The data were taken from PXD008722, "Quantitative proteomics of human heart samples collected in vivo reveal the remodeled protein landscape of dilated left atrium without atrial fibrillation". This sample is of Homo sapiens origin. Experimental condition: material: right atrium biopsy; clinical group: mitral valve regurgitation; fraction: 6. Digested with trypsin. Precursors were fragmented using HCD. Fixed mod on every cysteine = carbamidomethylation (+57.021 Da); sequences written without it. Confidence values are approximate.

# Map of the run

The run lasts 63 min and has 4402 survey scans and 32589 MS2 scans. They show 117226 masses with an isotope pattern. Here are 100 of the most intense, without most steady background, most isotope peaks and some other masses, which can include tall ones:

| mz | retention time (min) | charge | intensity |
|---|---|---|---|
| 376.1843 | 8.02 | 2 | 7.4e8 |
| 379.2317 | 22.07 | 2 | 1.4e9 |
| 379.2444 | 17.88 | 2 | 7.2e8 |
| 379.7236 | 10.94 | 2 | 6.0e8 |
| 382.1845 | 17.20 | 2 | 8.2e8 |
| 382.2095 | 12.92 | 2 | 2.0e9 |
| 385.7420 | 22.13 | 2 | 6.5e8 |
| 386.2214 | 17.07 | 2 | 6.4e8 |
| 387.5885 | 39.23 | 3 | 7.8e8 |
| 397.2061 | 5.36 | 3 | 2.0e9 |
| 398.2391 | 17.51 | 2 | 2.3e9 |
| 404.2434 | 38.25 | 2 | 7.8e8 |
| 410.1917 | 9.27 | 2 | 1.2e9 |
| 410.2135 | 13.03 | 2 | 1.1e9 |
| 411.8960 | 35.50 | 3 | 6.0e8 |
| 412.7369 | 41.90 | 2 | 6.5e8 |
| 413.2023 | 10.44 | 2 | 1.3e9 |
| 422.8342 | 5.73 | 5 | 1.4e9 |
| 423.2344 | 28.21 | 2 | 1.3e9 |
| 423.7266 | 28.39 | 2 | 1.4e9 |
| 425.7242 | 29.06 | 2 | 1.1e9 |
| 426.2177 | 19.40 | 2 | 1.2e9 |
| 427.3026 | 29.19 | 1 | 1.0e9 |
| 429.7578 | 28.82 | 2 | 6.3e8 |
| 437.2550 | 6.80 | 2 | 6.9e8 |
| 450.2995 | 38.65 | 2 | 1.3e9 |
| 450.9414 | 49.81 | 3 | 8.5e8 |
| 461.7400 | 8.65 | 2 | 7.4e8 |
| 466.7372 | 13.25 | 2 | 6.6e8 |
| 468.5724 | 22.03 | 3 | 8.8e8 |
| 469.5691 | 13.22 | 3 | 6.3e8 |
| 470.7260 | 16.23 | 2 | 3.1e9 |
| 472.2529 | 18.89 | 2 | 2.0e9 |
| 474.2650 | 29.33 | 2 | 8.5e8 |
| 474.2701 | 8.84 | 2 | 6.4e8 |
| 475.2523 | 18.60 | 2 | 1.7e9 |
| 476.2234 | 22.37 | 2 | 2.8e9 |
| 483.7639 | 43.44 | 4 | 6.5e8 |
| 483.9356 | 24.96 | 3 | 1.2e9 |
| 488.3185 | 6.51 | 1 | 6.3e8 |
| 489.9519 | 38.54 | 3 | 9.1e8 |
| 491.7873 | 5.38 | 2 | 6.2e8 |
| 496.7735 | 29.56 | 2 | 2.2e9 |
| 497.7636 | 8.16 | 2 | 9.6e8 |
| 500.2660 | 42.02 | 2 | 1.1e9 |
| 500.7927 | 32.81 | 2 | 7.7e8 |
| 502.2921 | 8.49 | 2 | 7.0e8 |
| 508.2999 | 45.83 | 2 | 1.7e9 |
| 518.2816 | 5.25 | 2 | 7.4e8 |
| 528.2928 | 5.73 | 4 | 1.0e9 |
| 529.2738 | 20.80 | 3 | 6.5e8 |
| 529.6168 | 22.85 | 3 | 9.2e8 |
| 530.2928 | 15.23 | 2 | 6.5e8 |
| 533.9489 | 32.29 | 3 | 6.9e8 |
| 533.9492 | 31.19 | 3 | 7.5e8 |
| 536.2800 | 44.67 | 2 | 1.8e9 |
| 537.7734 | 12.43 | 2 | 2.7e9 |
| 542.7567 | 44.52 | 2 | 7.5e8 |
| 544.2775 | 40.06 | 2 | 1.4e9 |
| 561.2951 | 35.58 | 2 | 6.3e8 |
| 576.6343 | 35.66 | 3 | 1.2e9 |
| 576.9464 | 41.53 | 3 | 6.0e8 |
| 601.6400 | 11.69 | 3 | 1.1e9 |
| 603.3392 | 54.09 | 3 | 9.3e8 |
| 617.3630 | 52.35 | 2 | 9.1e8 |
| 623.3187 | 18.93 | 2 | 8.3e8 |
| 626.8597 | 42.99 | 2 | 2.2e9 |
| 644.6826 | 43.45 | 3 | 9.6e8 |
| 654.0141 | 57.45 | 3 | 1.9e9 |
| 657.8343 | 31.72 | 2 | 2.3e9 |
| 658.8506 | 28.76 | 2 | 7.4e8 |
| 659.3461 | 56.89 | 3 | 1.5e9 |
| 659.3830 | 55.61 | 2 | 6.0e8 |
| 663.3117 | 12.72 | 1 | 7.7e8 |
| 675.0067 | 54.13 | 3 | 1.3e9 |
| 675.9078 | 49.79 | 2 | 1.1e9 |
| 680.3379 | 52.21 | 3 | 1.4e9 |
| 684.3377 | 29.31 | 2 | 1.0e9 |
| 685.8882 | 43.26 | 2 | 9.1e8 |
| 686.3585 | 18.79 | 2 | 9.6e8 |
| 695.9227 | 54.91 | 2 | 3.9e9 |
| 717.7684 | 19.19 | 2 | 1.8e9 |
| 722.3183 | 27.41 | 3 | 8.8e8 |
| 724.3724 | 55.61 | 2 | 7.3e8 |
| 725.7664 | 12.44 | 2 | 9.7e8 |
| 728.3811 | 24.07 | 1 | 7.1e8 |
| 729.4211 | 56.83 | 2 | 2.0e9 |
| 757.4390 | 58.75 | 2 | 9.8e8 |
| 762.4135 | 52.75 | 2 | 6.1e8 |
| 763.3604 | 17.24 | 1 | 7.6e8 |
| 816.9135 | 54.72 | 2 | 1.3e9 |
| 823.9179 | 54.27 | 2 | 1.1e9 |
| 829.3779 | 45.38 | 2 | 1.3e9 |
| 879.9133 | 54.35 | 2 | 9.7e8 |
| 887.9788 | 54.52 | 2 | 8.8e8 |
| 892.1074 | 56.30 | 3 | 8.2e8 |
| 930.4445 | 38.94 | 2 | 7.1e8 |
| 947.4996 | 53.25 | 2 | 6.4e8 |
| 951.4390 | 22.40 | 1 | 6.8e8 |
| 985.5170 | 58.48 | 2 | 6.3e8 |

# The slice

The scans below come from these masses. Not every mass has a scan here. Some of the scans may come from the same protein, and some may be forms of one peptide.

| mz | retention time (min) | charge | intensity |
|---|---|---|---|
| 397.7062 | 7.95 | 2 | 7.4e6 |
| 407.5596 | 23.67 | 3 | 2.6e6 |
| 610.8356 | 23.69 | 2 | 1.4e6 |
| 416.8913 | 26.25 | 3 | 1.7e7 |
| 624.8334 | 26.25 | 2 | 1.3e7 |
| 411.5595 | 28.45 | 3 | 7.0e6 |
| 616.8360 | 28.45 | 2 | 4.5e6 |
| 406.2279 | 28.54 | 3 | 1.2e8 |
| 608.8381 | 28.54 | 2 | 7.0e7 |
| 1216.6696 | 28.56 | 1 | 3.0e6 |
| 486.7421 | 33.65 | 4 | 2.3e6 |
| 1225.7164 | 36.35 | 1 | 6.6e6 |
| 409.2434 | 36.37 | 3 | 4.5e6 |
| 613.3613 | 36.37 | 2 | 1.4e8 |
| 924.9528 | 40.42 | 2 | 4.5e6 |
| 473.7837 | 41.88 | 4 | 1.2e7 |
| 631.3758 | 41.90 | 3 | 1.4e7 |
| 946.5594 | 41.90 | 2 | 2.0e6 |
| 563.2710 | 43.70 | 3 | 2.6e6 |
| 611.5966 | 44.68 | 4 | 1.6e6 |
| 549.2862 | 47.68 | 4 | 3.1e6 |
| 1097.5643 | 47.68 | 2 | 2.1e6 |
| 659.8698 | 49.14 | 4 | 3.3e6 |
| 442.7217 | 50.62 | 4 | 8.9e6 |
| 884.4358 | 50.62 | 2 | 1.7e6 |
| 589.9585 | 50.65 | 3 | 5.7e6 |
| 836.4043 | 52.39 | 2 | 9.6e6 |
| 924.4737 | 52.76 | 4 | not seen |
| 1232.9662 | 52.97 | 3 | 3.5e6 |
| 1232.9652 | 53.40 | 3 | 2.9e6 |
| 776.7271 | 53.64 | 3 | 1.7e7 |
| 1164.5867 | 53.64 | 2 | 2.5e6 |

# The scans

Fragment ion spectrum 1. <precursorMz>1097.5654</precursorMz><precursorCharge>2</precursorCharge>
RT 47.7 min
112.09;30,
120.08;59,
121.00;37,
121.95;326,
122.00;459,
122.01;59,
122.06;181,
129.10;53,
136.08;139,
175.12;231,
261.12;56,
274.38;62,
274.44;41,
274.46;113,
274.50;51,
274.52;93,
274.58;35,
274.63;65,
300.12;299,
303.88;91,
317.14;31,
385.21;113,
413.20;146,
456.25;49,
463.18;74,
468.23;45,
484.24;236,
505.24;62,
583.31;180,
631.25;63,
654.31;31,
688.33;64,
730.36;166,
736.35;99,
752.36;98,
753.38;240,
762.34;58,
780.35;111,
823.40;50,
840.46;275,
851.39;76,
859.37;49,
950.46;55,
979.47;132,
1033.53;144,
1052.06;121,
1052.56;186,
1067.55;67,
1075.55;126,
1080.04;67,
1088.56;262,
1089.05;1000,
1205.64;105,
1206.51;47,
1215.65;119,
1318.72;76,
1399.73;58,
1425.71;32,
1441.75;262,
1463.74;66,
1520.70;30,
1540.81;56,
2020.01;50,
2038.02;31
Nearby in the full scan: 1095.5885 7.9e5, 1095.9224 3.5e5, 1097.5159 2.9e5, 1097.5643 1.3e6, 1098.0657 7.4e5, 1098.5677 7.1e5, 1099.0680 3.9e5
Peptide candidates:
1) RTHCVVPELIIGNGYYFR (0.90)
Source protein: Myosin-binding protein C, cardiac-type (MYBPC3, Q14896)
Assigned peaks: p-NH3++ at 1089.05, p-H2O++ at 1088.56, y12 at 1441.75, b6 at 753.38, y1 at 175.12, Imm-Y at 136.08, b8 at 979.47, y10 at 1215.65, b10 at 1205.64, b6-NH3 at 736.35, b11 at 1318.72, Imm-F at 120.08, y13 at 1540.81, b17 at 2020.01, y7-NH3 at 859.37, y3-NH3 at 468.23, b5 at 654.31, y17 at 2038.02, Imm-R-NH3 at 112.09

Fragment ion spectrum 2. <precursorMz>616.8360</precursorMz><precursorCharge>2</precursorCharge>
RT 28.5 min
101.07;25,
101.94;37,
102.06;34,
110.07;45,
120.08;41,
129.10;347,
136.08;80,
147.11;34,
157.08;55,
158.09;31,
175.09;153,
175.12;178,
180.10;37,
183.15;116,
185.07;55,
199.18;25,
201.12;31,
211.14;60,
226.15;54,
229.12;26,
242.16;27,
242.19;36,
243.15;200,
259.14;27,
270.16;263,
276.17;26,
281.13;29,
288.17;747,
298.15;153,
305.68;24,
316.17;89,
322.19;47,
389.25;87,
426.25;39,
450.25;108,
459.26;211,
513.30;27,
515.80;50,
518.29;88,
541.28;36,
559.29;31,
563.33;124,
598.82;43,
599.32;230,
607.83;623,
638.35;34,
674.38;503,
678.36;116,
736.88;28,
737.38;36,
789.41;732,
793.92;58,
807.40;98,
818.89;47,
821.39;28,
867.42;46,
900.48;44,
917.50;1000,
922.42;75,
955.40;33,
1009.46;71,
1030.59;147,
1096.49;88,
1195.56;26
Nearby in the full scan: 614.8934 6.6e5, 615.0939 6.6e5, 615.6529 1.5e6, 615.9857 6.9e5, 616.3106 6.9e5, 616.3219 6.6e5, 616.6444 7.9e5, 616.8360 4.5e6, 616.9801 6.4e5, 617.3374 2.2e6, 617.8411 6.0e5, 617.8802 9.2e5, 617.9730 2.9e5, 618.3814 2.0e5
Peptide candidates:
1) W[Oxidation]LKDGVELTR (0.90)
Source protein: Myosin-binding protein C, cardiac-type (MYBPC3, Q14896)
Assigned peaks: y8 at 917.50, a2 at 288.17, y7 at 789.41, p-H2O++ at 607.83, y6 at 674.38, y8++ at 459.26, y1 at 175.12, a1 at 175.09, b2-H2O at 298.15, y9 at 1030.59, y8-H2O++ at 450.25, b2 at 316.17, y4 at 518.29, y3 at 389.25, y9++ at 515.80, y8-NH3 at 900.48, b3-H2O at 426.25, b4-H2O at 541.28, LK internal at 242.19, Imm-E at 102.06, b4 at 559.29, y1-NH3 at 158.09, VE-CO internal at 201.12, y2-NH3 at 259.14, y2 at 276.17, VE internal at 229.12

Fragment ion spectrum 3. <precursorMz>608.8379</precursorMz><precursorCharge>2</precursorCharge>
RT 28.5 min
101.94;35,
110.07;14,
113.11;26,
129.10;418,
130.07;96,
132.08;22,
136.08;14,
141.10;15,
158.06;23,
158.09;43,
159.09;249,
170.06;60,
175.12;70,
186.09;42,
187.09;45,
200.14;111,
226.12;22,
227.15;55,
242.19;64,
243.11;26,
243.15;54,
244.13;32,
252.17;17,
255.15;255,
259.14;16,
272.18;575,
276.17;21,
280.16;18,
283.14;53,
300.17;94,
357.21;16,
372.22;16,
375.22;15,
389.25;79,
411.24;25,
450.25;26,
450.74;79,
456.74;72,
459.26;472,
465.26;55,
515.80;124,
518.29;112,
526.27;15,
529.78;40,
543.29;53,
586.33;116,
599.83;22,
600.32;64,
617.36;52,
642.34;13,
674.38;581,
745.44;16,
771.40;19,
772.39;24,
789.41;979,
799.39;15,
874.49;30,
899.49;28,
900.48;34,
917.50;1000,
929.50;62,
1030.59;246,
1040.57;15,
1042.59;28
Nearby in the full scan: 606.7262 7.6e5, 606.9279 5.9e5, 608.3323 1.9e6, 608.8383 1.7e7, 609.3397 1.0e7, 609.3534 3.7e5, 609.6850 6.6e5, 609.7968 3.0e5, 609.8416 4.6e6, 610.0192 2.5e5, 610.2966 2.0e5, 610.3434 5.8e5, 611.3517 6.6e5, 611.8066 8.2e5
Compared with scan 2, this peptide measures about 16.00 Da lighter. Recurring here: scan 2's y3, y4, y6, y7, y8, y8++, y9 and y9++. Shifted by that mass: scan 2's b2 to 300.17, b4 to 543.29.
Peptide candidates:
1) WLKDGVELTR (0.99)
Source protein: Myosin-binding protein C, cardiac-type (MYBPC3, Q14896)
Assigned peaks: y8 at 917.50, y7 at 789.41, y6 at 674.38, a2 at 272.18, y8++ at 459.26, Imm-W at 159.09, y9 at 1030.59, y9++ at 515.80, y4 at 518.29, b2 at 300.17, y3 at 389.25, y8-NH3++ at 450.74, y1 at 175.12, LK internal at 242.19, b4 at 543.29, y5 at 617.36, y1-NH3 at 158.09, y8-NH3 at 900.48, KD internal at 244.13, y8-H2O at 899.49, y8-H2O++ at 450.25, b3-NH3 at 411.24, y7-NH3 at 772.39, p-H2O++ at 599.83, y2 at 276.17, y7-H2O at 771.40, LKD internal at 357.21, y2-NH3 at 259.14, y3-NH3 at 372.22, b4-NH3 at 526.27

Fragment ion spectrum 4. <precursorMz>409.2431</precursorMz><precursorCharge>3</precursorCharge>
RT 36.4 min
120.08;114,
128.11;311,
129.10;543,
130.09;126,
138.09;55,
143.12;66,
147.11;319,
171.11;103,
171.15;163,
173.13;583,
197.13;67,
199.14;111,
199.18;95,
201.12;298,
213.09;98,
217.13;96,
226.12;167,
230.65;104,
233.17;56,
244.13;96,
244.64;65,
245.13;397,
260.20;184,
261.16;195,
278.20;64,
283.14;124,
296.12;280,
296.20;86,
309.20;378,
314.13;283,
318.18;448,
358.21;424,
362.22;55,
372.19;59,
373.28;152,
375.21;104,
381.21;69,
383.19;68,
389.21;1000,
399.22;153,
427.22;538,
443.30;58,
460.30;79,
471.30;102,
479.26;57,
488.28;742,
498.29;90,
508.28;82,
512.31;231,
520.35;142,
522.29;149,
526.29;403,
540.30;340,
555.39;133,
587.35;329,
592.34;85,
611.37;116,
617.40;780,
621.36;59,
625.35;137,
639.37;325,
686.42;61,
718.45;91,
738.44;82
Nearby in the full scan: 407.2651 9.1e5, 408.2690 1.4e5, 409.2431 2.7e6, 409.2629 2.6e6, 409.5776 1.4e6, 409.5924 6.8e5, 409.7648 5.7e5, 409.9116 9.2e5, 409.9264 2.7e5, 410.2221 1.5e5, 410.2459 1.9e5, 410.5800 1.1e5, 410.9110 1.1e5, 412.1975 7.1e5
Peptide candidates:
1) IPDTIVVVAGNK (0.99)
Source protein: Myosin-binding protein C, cardiac-type (MYBPC3, Q14896)
Assigned peaks: y4 at 389.21, y5 at 488.28, y1-H2O at 129.10, b4 at 427.22, y3 at 318.18, PDTIV internal at 526.29, b5 at 540.30, y6 at 587.35, b6 at 639.37, y1 at 147.11, PDT internal at 314.13, PDT-H2O internal at 296.12, a5 at 512.31, y2 at 261.16, a4 at 399.22, b5-H2O at 522.29, PDTIVV internal at 625.35, y1-NH3 at 130.09, a6 at 611.37, y2-NH3 at 244.13, b7 at 738.44, y5++ at 244.64, y7 at 686.42, y4-NH3 at 372.19, b6-H2O at 621.36

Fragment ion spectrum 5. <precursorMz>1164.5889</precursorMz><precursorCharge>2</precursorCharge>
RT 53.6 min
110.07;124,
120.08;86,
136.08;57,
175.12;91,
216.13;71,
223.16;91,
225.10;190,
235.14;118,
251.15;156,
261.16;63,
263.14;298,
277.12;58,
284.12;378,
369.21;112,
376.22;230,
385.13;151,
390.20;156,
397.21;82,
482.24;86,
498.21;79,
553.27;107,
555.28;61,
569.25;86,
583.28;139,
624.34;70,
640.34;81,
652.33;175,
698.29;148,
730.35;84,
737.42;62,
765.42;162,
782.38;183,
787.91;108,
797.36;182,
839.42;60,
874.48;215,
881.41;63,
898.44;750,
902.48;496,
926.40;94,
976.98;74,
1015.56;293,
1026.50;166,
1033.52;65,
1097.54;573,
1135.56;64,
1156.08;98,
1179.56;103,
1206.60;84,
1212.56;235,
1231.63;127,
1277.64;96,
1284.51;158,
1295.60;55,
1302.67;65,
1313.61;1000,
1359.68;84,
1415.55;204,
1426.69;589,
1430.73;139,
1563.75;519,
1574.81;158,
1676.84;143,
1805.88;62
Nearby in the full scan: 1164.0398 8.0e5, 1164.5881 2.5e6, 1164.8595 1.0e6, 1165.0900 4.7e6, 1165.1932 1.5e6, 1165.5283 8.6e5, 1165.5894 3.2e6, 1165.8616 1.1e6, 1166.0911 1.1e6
Peptide candidates:
1) VYLFELHITDAQPAFTGSYR (0.99)
Source protein: Myosin-binding protein C, cardiac-type (MYBPC3, Q14896)
Assigned peaks: y12 at 1313.61, y8 at 898.44, y13 at 1426.69, y10 at 1097.54, y14 at 1563.75, b7 at 902.48, b2 at 263.14, b8 at 1015.56, y11 at 1212.56, b3 at 376.22, a7 at 874.48, y14++ at 782.38, b5 at 652.33, y9 at 1026.50, b6 at 765.42, LH internal at 251.15, LFE internal at 390.20, y15 at 1676.84, b12 at 1430.73, y5 at 583.28, b10 at 1231.63, Imm-H at 110.07, a2 at 235.14, YLFE internal at 553.27, p-NH3++ at 1156.08, LH-CO internal at 223.16, y1 at 175.12, Imm-F at 120.08, y4 at 482.24, y6 at 730.35, y17++ at 976.98, a5 at 624.34, b11 at 1302.67, y18++ at 1033.52, LF internal at 261.16, y8-NH3 at 881.41, y16 at 1805.88, a6 at 737.42, FE internal at 277.12, Imm-Y at 136.08, y12-H2O at 1295.60
Likely co-fragmented peptide: SHCIAEVENDEM[Oxidation]PADLPSLAADFVESKDVCK/3 at m/z 1164.86, with b2 at 225.10, b3 at 385.13, b4 at 498.21, b5 at 569.25, b6 at 698.29, b7 at 797.36, b8 at 926.40, b11 at 1284.51

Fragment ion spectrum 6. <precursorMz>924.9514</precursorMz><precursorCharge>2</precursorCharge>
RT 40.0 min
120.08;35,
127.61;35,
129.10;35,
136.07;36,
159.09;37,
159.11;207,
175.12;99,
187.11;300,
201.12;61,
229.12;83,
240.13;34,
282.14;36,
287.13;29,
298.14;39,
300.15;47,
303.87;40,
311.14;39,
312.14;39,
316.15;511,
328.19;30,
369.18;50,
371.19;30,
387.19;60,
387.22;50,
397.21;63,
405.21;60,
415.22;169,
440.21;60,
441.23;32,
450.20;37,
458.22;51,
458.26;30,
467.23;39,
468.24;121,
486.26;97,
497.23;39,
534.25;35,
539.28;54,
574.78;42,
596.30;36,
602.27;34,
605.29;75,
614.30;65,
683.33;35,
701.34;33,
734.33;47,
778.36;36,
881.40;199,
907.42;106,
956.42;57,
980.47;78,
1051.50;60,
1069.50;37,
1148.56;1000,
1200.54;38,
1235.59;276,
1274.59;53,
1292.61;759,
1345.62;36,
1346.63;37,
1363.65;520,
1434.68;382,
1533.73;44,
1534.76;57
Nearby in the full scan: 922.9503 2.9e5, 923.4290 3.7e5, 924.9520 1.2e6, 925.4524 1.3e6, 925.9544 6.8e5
Peptide candidates:
1) SVEVAAGSPAVFEAETER (0.99)
Source protein: Myosin-binding protein C, cardiac-type (MYBPC3, Q14896)
Assigned peaks: y10 at 1148.56, y12 at 1292.61, y13 at 1363.65, b3 at 316.15, y14 at 1434.68, b2 at 187.11, y11 at 1235.59, a2 at 159.11, y7 at 881.40, b4 at 415.22, b5-H2O at 468.24, y1 at 175.12, b5 at 486.26, VE internal at 229.12, y8 at 980.47, y5 at 605.29, b4-H2O at 397.21, VE-CO internal at 201.12, y3 at 405.21, y9 at 1051.50, b6-H2O at 539.28, y12-H2O at 1274.59, a4 at 387.22, EVA internal at 300.15, y6 at 734.33, y10++ at 574.78, b3-H2O at 298.14, y13-NH3 at 1346.63, b7-H2O at 596.30, EVA-H2O internal at 282.14, y13-H2O at 1345.62, Imm-F at 120.08, y4 at 534.25, b8-H2O at 683.33, b8 at 701.34, VEV internal at 328.19, a5 at 458.26, EVAA internal at 371.19, y2-NH3 at 287.13

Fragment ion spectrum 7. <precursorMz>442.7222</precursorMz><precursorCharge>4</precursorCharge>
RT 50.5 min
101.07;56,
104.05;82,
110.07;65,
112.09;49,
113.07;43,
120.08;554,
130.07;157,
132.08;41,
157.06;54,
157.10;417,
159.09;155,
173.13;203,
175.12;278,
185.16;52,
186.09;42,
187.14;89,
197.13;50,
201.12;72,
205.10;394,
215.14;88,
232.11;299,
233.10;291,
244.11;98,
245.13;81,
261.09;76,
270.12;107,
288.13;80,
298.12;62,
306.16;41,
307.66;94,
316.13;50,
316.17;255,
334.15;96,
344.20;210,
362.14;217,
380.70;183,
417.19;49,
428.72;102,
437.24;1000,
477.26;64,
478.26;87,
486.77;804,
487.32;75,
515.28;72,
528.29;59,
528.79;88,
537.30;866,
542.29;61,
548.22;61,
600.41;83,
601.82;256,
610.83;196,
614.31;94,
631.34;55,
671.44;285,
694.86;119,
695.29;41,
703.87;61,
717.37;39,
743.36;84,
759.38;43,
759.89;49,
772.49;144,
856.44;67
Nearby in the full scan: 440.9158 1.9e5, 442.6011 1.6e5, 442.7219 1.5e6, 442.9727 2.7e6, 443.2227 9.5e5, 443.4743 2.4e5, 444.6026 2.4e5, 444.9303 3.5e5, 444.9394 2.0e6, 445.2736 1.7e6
Peptide candidates:
1) TMEWFTVLEHYRR (0.99)
Source protein: Myosin-binding protein C, cardiac-type (MYBPC3, Q14896)
Assigned peaks: y6++ at 437.24, y8++ at 537.30, y7++ at 486.77, Imm-F at 120.08, a2 at 205.10, b2 at 233.10, y1 at 175.12, y9-H2O++ at 601.82, y4++ at 316.17, b3 at 362.14, TV-CO internal at 173.13, y9++ at 610.83, y5++ at 380.70, Imm-W at 159.09, y10-H2O++ at 694.86, y6-NH3++ at 428.72, y4-NH3 at 614.31, y4-NH3++ at 307.66, y8-NH3++ at 528.79, y7-NH3++ at 478.26, y5-NH3 at 743.36, Imm-M at 104.05, EW-CO internal at 288.13, ME internal at 261.09, TV internal at 201.12, y6-NH3 at 856.44, Imm-H at 110.07, y3-NH3 at 477.26, EW-H2O internal at 298.12, b4 at 548.22, y10++ at 703.87, y8-H2O++ at 528.29, y4 at 631.34, EW internal at 316.13, y11-H2O++ M+1 at 759.89, Imm-R-NH3 at 112.09, y11-H2O++ at 759.38, b5 at 695.29

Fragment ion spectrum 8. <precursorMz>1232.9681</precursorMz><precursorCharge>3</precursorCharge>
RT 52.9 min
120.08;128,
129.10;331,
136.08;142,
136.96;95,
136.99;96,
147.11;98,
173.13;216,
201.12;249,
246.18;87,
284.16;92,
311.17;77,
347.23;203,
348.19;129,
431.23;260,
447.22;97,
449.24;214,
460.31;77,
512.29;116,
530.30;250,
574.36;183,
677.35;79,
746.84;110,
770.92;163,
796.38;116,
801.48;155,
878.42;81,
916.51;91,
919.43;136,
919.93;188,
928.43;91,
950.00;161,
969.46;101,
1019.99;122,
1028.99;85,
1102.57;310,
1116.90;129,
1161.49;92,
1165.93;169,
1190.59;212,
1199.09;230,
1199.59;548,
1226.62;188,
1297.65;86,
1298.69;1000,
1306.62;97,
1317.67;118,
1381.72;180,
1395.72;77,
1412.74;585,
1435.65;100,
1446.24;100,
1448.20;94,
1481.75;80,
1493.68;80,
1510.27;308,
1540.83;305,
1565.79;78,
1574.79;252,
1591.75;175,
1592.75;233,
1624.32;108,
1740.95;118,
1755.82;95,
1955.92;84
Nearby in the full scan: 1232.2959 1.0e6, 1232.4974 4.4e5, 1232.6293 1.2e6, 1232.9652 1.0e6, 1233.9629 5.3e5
Peptide candidates:
1) SIFTVEGAEKEDEGVYTVTVKNPVGEDQVNLTVK selected as M+2 (0.80)
2) SIFTVEGAEKEDEGVYTVTVKN[Deamidated]PVGEDQVNLTVK selected as M+1 (0.15)
Source protein: Myosin-binding protein C, cardiac-type (MYBPC3, Q14896)
Assigned peaks (top candidate): y12 at 1298.69, y13 at 1412.74, b22++ M+1 at 1199.59, y1-H2O at 129.10, y10 at 1102.57, y14 at 1540.83, b4-H2O at 431.23, b5-H2O at 530.30, b2 at 201.12, b15 M+1 at 1592.75, b22++ at 1199.09, a2 at 173.13, b4 at 449.24, b22-NH3++ at 1190.59, y3 at 347.23, b17-H2O++ M+1 at 919.93, p-NH3+++ at 1226.62, y5 at 574.36, b15 at 1591.75, y14++ at 770.92, y7 at 801.48, Imm-Y at 136.08, b17-H2O++ at 919.43, b3 at 348.19, Imm-F at 120.08, b19-NH3++ at 1019.99, y16 at 1740.95, b15++ at 796.38, b14++ at 746.84, b18-NH3++ at 969.46, b13 at 1435.65, y1 at 147.11, b12 at 1306.62, y8 at 916.51, b17++ at 928.43, y2 at 246.18, b6 at 677.35, NPV internal at 311.17, y4 at 460.31

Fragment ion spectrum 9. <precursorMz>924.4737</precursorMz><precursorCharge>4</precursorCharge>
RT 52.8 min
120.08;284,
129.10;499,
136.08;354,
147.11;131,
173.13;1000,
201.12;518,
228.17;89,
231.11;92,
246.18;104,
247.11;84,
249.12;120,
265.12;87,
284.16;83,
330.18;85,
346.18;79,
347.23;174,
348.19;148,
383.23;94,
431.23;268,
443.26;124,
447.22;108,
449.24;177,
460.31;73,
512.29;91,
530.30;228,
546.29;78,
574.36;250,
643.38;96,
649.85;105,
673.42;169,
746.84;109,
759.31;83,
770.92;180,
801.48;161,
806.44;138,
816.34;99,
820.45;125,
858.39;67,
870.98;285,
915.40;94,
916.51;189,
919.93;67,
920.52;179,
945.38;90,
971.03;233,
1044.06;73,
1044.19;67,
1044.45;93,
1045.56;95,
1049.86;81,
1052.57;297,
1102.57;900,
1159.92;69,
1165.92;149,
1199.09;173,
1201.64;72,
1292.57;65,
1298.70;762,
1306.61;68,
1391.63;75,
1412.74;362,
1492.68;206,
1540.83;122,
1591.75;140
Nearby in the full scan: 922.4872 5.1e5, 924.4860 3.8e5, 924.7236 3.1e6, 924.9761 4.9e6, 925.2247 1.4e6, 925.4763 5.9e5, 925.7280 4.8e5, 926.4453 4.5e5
Peptide candidates:
1) SIFTVEGAEKEDEGVYTVTVKNPVGEDQVNLTVK (0.99)
Source protein: Myosin-binding protein C, cardiac-type (MYBPC3, Q14896)
Assigned peaks: a2 at 173.13, y10 at 1102.57, y12 at 1298.70, b2 at 201.12, y1-H2O at 129.10, y13 at 1412.74, Imm-Y at 136.08, y19++ at 1052.57, y16++ at 870.98, Imm-F at 120.08, b4-H2O at 431.23, y5 at 574.36, y18++ at 971.03, b5-H2O at 530.30, b14 at 1492.68, y8 at 916.51, y14++ at 770.92, y17++ at 920.52, b4 at 449.24, y3 at 347.23, b22++ at 1199.09, y6 at 673.42, y7 at 801.48, b3 at 348.19, b15 at 1591.75, y1 at 147.11, y15++ at 820.45, TVKN internal at 443.26, y14 at 1540.83, FT internal at 249.12, b14++ at 746.84, y12++ at 649.85, y2 at 246.18, y9 at 1045.56, FT-H2O internal at 231.11, y2-H2O at 228.17, YT internal at 265.12, b3-H2O at 330.18, YT-H2O internal at 247.11, y29+++ at 1049.86, y19-NH3++ at 1044.06, y4 at 460.31, y11 at 1201.64, b12 at 1306.61

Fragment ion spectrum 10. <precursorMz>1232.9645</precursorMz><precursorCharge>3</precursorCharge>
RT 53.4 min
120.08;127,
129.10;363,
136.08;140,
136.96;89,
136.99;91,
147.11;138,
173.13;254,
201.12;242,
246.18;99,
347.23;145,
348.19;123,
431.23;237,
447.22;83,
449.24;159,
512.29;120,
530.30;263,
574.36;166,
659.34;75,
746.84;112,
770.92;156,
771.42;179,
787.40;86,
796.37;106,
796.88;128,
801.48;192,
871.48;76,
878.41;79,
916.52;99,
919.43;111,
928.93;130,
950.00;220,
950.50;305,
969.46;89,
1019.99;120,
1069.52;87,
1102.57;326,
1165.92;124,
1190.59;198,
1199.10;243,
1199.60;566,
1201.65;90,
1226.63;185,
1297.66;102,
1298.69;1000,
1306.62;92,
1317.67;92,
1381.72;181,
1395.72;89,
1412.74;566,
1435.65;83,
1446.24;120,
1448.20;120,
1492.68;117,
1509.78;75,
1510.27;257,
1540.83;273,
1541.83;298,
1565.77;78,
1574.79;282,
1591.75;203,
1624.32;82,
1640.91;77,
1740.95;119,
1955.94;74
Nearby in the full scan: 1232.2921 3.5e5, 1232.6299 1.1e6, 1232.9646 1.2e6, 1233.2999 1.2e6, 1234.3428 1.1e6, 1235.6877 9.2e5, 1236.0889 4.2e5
Peptide candidates:
1) SIFTVEGAEKEDEGVYTVTVKNPVGEDQVNLTVK selected as M+2 (0.85)
2) SIFTVEGAEKEDEGVYTVTVKN[Deamidated]PVGEDQVNLTVK selected as M+1 (0.10)
Source protein: Myosin-binding protein C, cardiac-type (MYBPC3, Q14896)
Assigned peaks (top candidate): y12 at 1298.69, y13 at 1412.74, b22++ M+1 at 1199.60, y1-H2O at 129.10, y10 at 1102.57, y14 M+1 at 1541.83, y14 at 1540.83, b5-H2O at 530.30, y28++ M+1 at 1510.27, a2 at 173.13, b22++ at 1199.10, b2 at 201.12, b4-H2O at 431.23, b15 at 1591.75, b22-NH3++ at 1190.59, y7 at 801.48, p-NH3+++ at 1226.63, y14++ M+1 at 771.42, y5 at 574.36, b4 at 449.24, y14++ at 770.92, y3 at 347.23, Imm-Y at 136.08, y1 at 147.11, b15++ M+1 at 796.88, Imm-F at 120.08, b3 at 348.19, y16 at 1740.95, b14 at 1492.68, b14++ at 746.84, b17-H2O++ at 919.43, b15++ at 796.37, y2 at 246.18, b12 at 1306.62, y11 at 1201.65, b18-NH3++ at 969.46, y13-NH3 at 1395.72, b20-NH3++ at 1069.52, b8-H2O at 787.40, b13 at 1435.65, y29-NH3++ at 1565.77, y28++ at 1509.78, b6-H2O at 659.34

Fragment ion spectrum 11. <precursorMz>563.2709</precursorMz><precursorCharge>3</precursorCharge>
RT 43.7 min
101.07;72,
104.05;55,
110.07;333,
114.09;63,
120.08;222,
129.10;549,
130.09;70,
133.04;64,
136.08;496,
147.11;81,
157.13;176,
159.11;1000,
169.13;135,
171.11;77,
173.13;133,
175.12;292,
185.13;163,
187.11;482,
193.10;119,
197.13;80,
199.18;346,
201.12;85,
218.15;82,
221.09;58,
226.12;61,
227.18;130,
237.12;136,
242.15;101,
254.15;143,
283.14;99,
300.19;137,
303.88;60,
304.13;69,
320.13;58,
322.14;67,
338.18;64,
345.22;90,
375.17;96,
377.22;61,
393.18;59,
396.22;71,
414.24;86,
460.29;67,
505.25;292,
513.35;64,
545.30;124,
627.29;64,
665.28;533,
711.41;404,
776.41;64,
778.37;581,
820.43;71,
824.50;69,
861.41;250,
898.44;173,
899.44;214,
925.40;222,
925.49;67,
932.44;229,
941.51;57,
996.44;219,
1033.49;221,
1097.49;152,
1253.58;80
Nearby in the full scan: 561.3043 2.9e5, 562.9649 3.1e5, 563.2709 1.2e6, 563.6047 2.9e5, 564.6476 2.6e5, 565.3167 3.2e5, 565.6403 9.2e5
Peptide candidates:
1) SVIAGYTAM[Oxidation]LCCAVR (0.99)
Source protein: Myosin-binding protein C, cardiac-type (MYBPC3, Q14896)
Assigned peaks: a2 at 159.11, y6 at 778.37, y5 at 665.28, Imm-Y at 136.08, b2 at 187.11, y4 at 505.25, y1 at 175.12, y7-CH4SO at 861.41, y8-CH4SO at 932.44, y7 at 925.40, y9-CH4SO at 1033.49, y8 at 996.44, IA-CO internal at 157.13, IA internal at 185.13, y9 at 1097.49, b3 at 300.19, GY-CO internal at 193.10, IAG internal at 242.15, y3 at 345.22, y11-CH4SO at 1253.58, AV internal at 171.11, GYT-H2O internal at 304.13, GYT internal at 322.14, Imm-C(cam) at 133.04, AGYT internal at 393.18, GY internal at 221.09, TAM[Oxidation] internal at 320.13, Imm-M at 104.05

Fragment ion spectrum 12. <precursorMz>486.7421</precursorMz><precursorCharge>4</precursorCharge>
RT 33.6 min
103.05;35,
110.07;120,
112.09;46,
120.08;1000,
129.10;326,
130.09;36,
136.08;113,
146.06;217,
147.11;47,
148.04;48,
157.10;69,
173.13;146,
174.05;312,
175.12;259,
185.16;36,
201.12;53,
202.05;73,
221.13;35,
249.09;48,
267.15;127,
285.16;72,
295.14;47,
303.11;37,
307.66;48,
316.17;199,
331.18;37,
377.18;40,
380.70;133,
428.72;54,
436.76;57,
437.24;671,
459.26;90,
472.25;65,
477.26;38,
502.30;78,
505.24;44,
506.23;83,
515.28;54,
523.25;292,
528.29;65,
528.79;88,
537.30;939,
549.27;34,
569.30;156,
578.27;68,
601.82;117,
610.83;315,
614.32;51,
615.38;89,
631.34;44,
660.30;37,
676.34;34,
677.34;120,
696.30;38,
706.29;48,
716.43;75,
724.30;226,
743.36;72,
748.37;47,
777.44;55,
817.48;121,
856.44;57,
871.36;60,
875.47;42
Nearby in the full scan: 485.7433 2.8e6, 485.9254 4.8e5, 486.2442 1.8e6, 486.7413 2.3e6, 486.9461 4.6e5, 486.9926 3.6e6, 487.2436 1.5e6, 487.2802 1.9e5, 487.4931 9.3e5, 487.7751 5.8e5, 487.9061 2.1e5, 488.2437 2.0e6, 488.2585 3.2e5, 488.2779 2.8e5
Against scan 7, the neutral mass is about 176.08 Da heavier. The peaks in common include scan 7's y1, y4, y4++, y5++, y6++, y8++ and y9++. Shifted by that mass: scan 7's b4 to 724.30 (b5 here), b5 to 871.36 (b6 here).
Peptide candidates:
1) KTM[Oxidation]EW[Dioxidation]FTVLEHYRR (0.90)
Source protein: Myosin-binding protein C, cardiac-type (MYBPC3, Q14896)
Assigned peaks: Imm-F at 120.08, y8++ at 537.30, y6++ at 437.24, y9++ at 610.83, y11+++ at 523.25, y1 at 175.12, b5 at 724.30, y4++ at 316.17, TV-CO internal at 173.13, y5++ at 380.70, Imm-H at 110.07, y9-H2O++ at 601.82, Imm-Y at 136.08, y8-NH3++ at 528.79, b4 at 506.23, y5-NH3 at 743.36, y8-H2O++ at 528.29, b6 at 871.36, y6-NH3 at 856.44, y6-NH3++ at 428.72, TV internal at 201.12, y4-NH3 at 614.32, y4-NH3++ at 307.66, TM[Oxidation] internal at 249.09, b5-H2O at 706.29, Imm-R-NH3 at 112.09, y4 at 631.34, b3 at 377.18, a5 at 696.30, y3-NH3 at 477.26, b5-CH4SO at 660.30

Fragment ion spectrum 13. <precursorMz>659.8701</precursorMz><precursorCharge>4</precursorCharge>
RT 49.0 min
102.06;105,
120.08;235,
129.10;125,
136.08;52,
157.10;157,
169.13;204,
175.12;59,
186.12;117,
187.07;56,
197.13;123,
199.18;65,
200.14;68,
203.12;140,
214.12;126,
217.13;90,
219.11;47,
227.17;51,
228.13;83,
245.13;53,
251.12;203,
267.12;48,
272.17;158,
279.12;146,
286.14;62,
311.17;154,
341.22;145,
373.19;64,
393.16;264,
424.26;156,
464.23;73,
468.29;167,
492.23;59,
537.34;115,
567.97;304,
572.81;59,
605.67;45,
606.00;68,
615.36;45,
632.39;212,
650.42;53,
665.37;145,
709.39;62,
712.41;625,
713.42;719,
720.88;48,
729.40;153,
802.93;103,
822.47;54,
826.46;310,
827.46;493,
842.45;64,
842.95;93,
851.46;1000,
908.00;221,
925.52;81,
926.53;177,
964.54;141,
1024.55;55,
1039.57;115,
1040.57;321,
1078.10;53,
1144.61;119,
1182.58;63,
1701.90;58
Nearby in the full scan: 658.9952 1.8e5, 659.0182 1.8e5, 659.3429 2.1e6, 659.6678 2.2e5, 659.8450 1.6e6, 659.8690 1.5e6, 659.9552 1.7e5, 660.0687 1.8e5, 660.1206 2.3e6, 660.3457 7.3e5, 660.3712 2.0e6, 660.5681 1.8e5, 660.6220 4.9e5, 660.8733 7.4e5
Peptide candidates:
1) VGEPVNLLIPFQGKPRPQVTW[Dioxidation]TK (0.35)
Source protein: Myosin-binding protein C, cardiac-type (MYBPC3, Q14896), if the peptide is right
Assigned peaks: y14++ at 851.46, y21+++ at 827.46, y14+++ at 567.97, Imm-F at 120.08, y15++ at 908.00, b2 at 157.10, PVNL internal at 424.26, PVN internal at 311.17, y12++ at 729.40, NLL internal at 341.22, y11++ at 665.37, y16++ at 964.54, a2 at 129.10, y9 at 1144.61, PVNLL internal at 537.34, Imm-E at 102.06, y13++ at 802.93, y14-NH3++ at 842.95, y15+++ M+1 at 606.00, PFQ internal at 373.19, y14-H2O++ at 842.45, b3 at 286.14, b7 at 709.39, y9++ at 572.81, y14 at 1701.90, b8 at 822.47, y18++ at 1078.10, PVNLLI internal at 650.42, y12-NH3++ at 720.88, y15+++ at 605.67

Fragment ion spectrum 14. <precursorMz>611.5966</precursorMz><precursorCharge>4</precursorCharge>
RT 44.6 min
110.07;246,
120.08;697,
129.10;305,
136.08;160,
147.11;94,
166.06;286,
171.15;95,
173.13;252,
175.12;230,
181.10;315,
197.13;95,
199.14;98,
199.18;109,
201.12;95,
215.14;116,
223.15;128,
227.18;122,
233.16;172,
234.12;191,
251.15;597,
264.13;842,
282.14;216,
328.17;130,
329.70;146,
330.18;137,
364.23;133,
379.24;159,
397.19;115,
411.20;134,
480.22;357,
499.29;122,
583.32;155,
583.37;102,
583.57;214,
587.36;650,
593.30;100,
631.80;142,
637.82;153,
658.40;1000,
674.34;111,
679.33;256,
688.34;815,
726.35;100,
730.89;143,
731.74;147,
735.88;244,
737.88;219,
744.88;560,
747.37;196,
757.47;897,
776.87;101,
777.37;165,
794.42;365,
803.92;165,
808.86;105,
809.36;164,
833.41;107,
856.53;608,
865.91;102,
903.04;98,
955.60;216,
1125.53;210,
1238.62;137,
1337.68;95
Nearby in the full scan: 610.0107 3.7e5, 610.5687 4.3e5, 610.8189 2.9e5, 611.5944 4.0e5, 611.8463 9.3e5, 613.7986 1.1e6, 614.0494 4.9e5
Peptide candidates:
1) IHLDCPGRIPDTIVVVAGNKLR (0.99)
Source protein: Myosin-binding protein C, cardiac-type (MYBPC3, Q14896)
Assigned peaks: y6 at 658.40, y7 at 757.47, b12++ at 688.34, y5 at 587.36, y8 at 856.53, b2 at 251.15, b13++ at 744.88, b14++ at 794.42, b12-H2O++ at 679.33, Imm-H at 110.07, b13-H2O++ at 735.88, y1 at 175.12, y9 at 955.60, y21++++ M+1 at 583.57, y7++ at 379.24, y21++++ at 583.32, b11++ at 637.82, y20+++ at 731.74, y6++ at 329.70, b3 at 364.23, a2 at 223.15, TI internal at 215.14, b7++ at 397.19, VV internal at 199.14, y17++ at 903.04, VV-CO internal at 171.15, TI-H2O internal at 197.13

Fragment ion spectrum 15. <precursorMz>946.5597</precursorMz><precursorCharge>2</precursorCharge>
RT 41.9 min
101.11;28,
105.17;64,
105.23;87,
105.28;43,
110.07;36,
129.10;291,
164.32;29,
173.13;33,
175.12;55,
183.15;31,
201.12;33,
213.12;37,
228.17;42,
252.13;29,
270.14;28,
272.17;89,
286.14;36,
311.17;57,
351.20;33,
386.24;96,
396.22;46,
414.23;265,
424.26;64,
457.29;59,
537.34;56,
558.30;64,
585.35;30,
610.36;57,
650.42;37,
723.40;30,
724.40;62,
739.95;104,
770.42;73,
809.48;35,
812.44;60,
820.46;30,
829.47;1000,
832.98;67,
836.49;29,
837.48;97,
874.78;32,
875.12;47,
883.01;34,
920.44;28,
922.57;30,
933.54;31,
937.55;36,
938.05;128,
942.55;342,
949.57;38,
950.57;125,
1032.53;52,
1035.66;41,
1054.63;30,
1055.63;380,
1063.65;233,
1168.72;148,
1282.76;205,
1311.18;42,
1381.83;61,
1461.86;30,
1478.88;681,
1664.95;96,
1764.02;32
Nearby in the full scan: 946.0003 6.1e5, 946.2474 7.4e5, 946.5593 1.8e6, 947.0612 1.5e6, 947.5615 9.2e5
Peptide candidates:
1) KVGEPVNLLIPFQGKPR (0.99)
Source protein: Myosin-binding protein C, cardiac-type (MYBPC3, Q14896)
Assigned peaks: y7 at 829.47, y13 at 1478.88, y9 at 1055.63, y8 at 942.55, b4 at 414.23, b10 at 1063.65, y11 at 1282.76, y10 at 1168.72, p-NH3++ at 938.05, b9 at 950.57, y13++ at 739.95, b8 at 837.48, a4 at 386.24, y15 at 1664.95, y2 at 272.17, y15++ at 832.98, PVNL internal at 424.26, PFQGK internal at 558.30, b7 at 724.40, y12 at 1381.83, y7-NH3 at 812.44, y4 at 457.29, PVN internal at 311.17, PVNLL internal at 537.34, y1 at 175.12, b4-H2O at 396.22, b2 at 228.17, a10 at 1035.66, PVNLLI internal at 650.42, VGE internal at 286.14, p-H2O++ at 937.55, y16 at 1764.02, b9-NH3 at 933.54, a9 at 922.57, y13-NH3 at 1461.86, y5 at 585.35, b8-NH3 at 820.46, a1 at 101.11

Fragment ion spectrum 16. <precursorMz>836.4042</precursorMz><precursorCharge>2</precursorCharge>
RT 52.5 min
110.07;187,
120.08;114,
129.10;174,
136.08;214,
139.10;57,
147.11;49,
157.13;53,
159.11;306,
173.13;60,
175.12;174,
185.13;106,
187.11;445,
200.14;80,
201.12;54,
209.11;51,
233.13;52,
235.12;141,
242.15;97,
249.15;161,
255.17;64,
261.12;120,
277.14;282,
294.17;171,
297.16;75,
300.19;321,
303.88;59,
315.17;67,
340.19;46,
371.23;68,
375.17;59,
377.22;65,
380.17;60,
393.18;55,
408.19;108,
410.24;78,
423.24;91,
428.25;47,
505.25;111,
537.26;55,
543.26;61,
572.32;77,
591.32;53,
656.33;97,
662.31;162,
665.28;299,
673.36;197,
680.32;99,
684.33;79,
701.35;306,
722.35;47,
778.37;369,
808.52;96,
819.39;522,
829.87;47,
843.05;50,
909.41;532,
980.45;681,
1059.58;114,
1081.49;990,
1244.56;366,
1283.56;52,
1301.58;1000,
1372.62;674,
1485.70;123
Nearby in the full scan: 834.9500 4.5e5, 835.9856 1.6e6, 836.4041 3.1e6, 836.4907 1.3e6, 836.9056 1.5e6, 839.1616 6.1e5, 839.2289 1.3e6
Relative to scan 11, this peptide measures about 16.00 Da lighter. Shared peaks include scan 11's b2, b3, y1, y4, y5 and y6. Moved by the same mass: that scan's y7 to 909.41, y8 to 980.45, y9 to 1081.49.
Peptide candidates:
1) SVIAGYTAMLCCAVR (0.99)
Source protein: Myosin-binding protein C, cardiac-type (MYBPC3, Q14896)
Assigned peaks: y11 at 1301.58, y9 at 1081.49, y8 at 980.45, y12 at 1372.62, y7 at 909.41, b2 at 187.11, y6 at 778.37, y10 at 1244.56, b3 at 300.19, a2 at 159.11, y5 at 665.28, Imm-Y at 136.08, y1 at 175.12, y13 at 1485.70, y4 at 505.25, IA internal at 185.13, IAG internal at 242.15, b5-H2O at 410.24, b4 at 371.23, AGYT internal at 393.18, IA-CO internal at 157.13, y11-H2O at 1283.56, b5 at 428.25

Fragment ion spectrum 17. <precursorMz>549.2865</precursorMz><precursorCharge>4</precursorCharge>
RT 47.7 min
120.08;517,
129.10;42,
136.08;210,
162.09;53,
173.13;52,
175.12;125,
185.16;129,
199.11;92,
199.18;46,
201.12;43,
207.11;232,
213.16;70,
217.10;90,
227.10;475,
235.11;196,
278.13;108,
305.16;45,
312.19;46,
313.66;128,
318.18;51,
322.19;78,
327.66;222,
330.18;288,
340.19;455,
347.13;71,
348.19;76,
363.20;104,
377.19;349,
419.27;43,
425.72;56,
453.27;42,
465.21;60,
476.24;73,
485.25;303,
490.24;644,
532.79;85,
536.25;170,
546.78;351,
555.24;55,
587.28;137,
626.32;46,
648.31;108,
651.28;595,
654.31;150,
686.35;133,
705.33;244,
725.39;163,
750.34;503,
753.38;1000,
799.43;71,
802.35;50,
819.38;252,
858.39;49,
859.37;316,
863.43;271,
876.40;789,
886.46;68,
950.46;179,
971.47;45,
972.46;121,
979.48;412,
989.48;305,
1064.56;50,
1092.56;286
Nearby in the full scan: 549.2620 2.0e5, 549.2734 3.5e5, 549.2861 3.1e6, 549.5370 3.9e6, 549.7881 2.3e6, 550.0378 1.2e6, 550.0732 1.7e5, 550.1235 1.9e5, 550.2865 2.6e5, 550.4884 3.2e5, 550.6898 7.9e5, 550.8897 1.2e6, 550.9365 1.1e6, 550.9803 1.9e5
The same neutral mass as scan 1, at another charge and at about the same time. Shared peaks include that scan's b5, b6, b8 and y1.
Peptide candidates:
1) RTHCVVPELIIGNGYYFR (0.99)
Source protein: Myosin-binding protein C, cardiac-type (MYBPC3, Q14896)
Assigned peaks: b6 at 753.38, y7 at 876.40, b8++ at 490.24, Imm-F at 120.08, PE internal at 227.10, PEL internal at 340.19, b8 at 979.48, b9++ at 546.78, b6++ at 377.19, y7-NH3 at 859.37, y8 at 989.48, y3 at 485.25, b9 at 1092.56, y6 at 819.38, y5 at 705.33, b5++ at 327.66, Imm-Y at 136.08, a6 at 725.39, b5 at 654.31, y1 at 175.12, y8-NH3 at 972.46, y4 at 648.31, b4++ at 278.13, PE-CO internal at 199.11, y2 at 322.19, b7++ at 425.72, b4 at 555.24, y6-NH3 at 802.35, a9 at 1064.56, a5 at 626.32, y2-NH3 at 305.16, PELI internal at 453.27

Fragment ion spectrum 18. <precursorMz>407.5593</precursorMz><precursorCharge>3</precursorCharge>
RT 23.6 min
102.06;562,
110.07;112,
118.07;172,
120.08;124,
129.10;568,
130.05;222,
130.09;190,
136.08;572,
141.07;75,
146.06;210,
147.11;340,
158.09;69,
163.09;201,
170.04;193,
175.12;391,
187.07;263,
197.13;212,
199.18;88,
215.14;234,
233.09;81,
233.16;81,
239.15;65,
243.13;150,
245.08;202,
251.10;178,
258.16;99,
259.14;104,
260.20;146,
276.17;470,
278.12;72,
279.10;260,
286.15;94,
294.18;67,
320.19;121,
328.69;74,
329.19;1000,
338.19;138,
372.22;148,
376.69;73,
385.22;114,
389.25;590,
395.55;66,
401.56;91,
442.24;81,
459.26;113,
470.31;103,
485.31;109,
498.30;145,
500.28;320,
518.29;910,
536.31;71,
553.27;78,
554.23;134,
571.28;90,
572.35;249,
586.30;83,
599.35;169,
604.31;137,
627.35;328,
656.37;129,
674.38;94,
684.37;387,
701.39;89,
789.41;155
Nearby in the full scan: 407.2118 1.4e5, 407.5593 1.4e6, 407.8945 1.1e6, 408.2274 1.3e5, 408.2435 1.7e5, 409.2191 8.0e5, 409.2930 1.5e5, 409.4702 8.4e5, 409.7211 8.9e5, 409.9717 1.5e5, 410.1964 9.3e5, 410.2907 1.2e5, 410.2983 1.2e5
Against scan 3, this peptide measures about 3.99 Da heavier. The peaks in common include that scan's y1, y2, y3, y4, y6 and y7.
Peptide candidates:
1) W[Trp->Kynurenin]LKDGVELTR (0.85)
Source protein: Myosin-binding protein C, cardiac-type (MYBPC3, Q14896)
Assigned peaks: y4 at 518.29, y3 at 389.25, Imm-E at 102.06, y2 at 276.17, y1 at 175.12, y4-H2O at 500.28, a1 at 163.09, y5-H2O at 599.35, y7 at 789.41, y3-NH3 at 372.22, b5 at 604.31, y6-H2O at 656.37, y2-NH3 at 259.14, y2-H2O at 258.16, y6 at 674.38, b2-H2O at 286.15, p-H2O+++ at 401.56, b5-H2O at 586.30, y6-H2O++ at 328.69, y1-NH3 at 158.09

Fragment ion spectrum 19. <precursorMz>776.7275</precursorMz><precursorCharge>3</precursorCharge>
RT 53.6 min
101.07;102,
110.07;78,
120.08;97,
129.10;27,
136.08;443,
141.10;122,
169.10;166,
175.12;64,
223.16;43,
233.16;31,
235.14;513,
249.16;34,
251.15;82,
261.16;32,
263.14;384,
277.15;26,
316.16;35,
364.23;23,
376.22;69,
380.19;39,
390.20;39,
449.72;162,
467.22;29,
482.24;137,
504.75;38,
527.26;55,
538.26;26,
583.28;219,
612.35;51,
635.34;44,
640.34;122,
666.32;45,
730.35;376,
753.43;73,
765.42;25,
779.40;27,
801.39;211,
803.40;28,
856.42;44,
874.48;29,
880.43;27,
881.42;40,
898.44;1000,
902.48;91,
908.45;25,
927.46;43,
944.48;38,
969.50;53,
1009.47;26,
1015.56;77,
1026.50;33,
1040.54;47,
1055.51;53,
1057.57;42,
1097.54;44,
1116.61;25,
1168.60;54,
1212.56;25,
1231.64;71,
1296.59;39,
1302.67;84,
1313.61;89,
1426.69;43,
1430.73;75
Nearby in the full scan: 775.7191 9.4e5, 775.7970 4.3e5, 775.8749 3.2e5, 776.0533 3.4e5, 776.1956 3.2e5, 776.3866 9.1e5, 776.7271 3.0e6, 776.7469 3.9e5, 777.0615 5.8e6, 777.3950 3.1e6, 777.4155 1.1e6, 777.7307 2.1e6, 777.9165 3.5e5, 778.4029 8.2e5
Same neutral mass as scan 5, in a different charge state and at about the same time. Recurring here: scan 5's y5, y6, y8, y9, y10, y11, y12 and y13.
Peptide candidates:
1) VYLFELHITDAQPAFTGSYR (0.99)
Source protein: Myosin-binding protein C, cardiac-type (MYBPC3, Q14896)
Assigned peaks: y8 at 898.44, a2 at 235.14, Imm-Y at 136.08, b2 at 263.14, y6 at 730.35, y5 at 583.28, y7 at 801.39, PA internal at 169.10, y8++ at 449.72, y4 at 482.24, PA-CO internal at 141.10, Imm-Q at 101.07, Imm-F at 120.08, b7 at 902.48, y12 at 1313.61, b11 at 1302.67, LH internal at 251.15, Imm-H at 110.07, b8 at 1015.56, b12 at 1430.73, b10 at 1231.64, b3 at 376.22, y1 at 175.12, FELH internal at 527.26, y10 at 1097.54, LH-CO internal at 223.16, y13 at 1426.69, y8-NH3 at 881.42, y12-NH3 at 1296.59, LFE internal at 390.20, ELH internal at 380.19, y9-H2O++ at 504.75, PAF internal at 316.16, YL-CO internal at 249.16, y9 at 1026.50, LF internal at 261.16, LF-CO internal at 233.16, a7 at 874.48, HITD internal at 467.22, y8-H2O at 880.43, YL internal at 277.15, y9-NH3 at 1009.47, b6 at 765.42, b9 at 1116.61, y11 at 1212.56, LHI internal at 364.23

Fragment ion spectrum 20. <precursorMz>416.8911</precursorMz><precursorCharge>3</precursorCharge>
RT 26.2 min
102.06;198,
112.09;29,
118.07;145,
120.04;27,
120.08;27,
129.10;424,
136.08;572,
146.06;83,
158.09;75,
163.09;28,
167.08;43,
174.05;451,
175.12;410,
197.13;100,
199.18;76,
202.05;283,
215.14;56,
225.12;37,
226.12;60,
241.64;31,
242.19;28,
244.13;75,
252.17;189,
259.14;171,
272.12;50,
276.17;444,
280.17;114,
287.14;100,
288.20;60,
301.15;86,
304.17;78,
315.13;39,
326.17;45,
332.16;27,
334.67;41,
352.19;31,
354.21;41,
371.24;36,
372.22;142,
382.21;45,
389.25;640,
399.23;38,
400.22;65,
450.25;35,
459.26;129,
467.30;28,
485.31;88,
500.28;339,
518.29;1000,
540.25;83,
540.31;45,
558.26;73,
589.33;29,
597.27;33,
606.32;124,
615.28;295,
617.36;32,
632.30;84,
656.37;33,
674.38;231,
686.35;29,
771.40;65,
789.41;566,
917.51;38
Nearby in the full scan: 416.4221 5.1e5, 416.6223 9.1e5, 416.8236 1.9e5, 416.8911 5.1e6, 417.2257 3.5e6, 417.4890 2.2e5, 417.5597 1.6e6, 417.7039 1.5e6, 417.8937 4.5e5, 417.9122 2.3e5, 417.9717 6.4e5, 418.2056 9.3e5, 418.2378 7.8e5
Relative to scan 3, the neutral mass is about 31.99 Da heavier. Shared peaks include scan 3's y2, y3, y4, y5, y6, y7, y8 and y8++. Shifted by that mass: scan 3's b2 to 332.16.
Peptide candidates:
1) W[Dioxidation]LKDGVELTR (0.90)
Source protein: Myosin-binding protein C, cardiac-type (MYBPC3, Q14896)
Assigned peaks: y4 at 518.29, y3 at 389.25, y7 at 789.41, y2 at 276.17, y1 at 175.12, y4-H2O at 500.28, b5-NH3 at 615.28, y6 at 674.38, Imm-E at 102.06, y2-NH3 at 259.14, y3-NH3 at 372.22, y8++ at 459.26, LT-H2O internal at 197.13, KDG internal at 301.15, b5 at 632.30, a2 at 304.17, KD internal at 244.13, y1-NH3 at 158.09, b4-NH3 at 558.26, KDGV internal at 400.22, y7-H2O at 771.40, LT internal at 215.14, DGV internal at 272.12, y8 at 917.51, y3-H2O at 371.24, y8-H2O++ at 450.25, y6-H2O at 656.37, y5 at 617.36, Imm-R-NH3 at 112.09, LK internal at 242.19, b2 at 332.16

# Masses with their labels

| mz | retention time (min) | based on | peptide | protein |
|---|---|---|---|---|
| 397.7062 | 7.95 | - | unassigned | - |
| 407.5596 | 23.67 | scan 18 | W[Trp->Kynurenin]LKDGVELTR | MYBPC3 |
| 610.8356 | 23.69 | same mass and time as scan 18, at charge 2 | W[Trp->Kynurenin]LKDGVELTR | MYBPC3 |
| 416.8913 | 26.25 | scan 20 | W[Dioxidation]LKDGVELTR | MYBPC3 |
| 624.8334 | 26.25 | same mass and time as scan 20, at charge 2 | W[Dioxidation]LKDGVELTR | MYBPC3 |
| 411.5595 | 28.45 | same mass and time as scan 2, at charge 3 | W[Oxidation]LKDGVELTR | MYBPC3 |
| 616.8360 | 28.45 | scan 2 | W[Oxidation]LKDGVELTR | MYBPC3 |
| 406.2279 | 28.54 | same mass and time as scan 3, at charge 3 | WLKDGVELTR | MYBPC3 |
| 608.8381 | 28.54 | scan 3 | WLKDGVELTR | MYBPC3 |
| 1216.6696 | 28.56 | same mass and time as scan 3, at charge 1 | WLKDGVELTR | MYBPC3 |
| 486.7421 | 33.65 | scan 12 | KTM[Oxidation]EW[Dioxidation]FTVLEHYRR | MYBPC3 |
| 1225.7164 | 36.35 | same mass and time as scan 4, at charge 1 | IPDTIVVVAGNK | MYBPC3 |
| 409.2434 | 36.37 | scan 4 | IPDTIVVVAGNK | MYBPC3 |
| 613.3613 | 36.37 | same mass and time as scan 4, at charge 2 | IPDTIVVVAGNK | MYBPC3 |
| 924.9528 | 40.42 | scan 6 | SVEVAAGSPAVFEAETER | MYBPC3 |
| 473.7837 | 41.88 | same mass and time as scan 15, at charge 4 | KVGEPVNLLIPFQGKPR | MYBPC3 |
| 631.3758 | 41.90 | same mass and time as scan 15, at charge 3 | KVGEPVNLLIPFQGKPR | MYBPC3 |
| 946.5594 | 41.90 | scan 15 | KVGEPVNLLIPFQGKPR | MYBPC3 |
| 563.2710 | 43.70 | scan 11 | SVIAGYTAM[Oxidation]LCCAVR | MYBPC3 |
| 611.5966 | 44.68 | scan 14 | IHLDCPGRIPDTIVVVAGNKLR | MYBPC3 |
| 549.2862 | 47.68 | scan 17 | RTHCVVPELIIGNGYYFR | MYBPC3 |
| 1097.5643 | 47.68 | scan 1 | RTHCVVPELIIGNGYYFR | MYBPC3 |
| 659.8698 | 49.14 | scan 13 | VGEPVNLLIPFQGKPRPQVTW[Dioxidation]TK (only a guess) | MYBPC3, if the peptide is right |
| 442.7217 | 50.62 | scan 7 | TMEWFTVLEHYRR | MYBPC3 |
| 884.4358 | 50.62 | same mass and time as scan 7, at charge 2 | TMEWFTVLEHYRR | MYBPC3 |
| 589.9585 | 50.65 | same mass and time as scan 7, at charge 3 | TMEWFTVLEHYRR | MYBPC3 |
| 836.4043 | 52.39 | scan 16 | SVIAGYTAMLCCAVR | MYBPC3 |
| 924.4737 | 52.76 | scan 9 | SIFTVEGAEKEDEGVYTVTVKNPVGEDQVNLTVK | MYBPC3 |
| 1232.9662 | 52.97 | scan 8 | SIFTVEGAEKEDEGVYTVTVKNPVGEDQVNLTVK selected as M+2 (uncertain) | MYBPC3 |
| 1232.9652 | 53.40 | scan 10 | SIFTVEGAEKEDEGVYTVTVKNPVGEDQVNLTVK selected as M+2 | MYBPC3 |
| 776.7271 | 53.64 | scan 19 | VYLFELHITDAQPAFTGSYR | MYBPC3 |
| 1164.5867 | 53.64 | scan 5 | VYLFELHITDAQPAFTGSYR | MYBPC3 |

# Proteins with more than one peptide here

- Scans 1, 2, 3, 4, 5, 6, 7, 8, 9, 10, 11, 12, 14, 15, 16, 17, 18, 19 and 20: 11 peptides of Myosin-binding protein C, cardiac-type (MYBPC3, Q14896). These scans cover residues 18-35, 219-238, 486-495, 647-668, 734-767, 986-1002, 1108-1138 and 1191-1205 of its 1274 residues. Scan 13 may belong here too.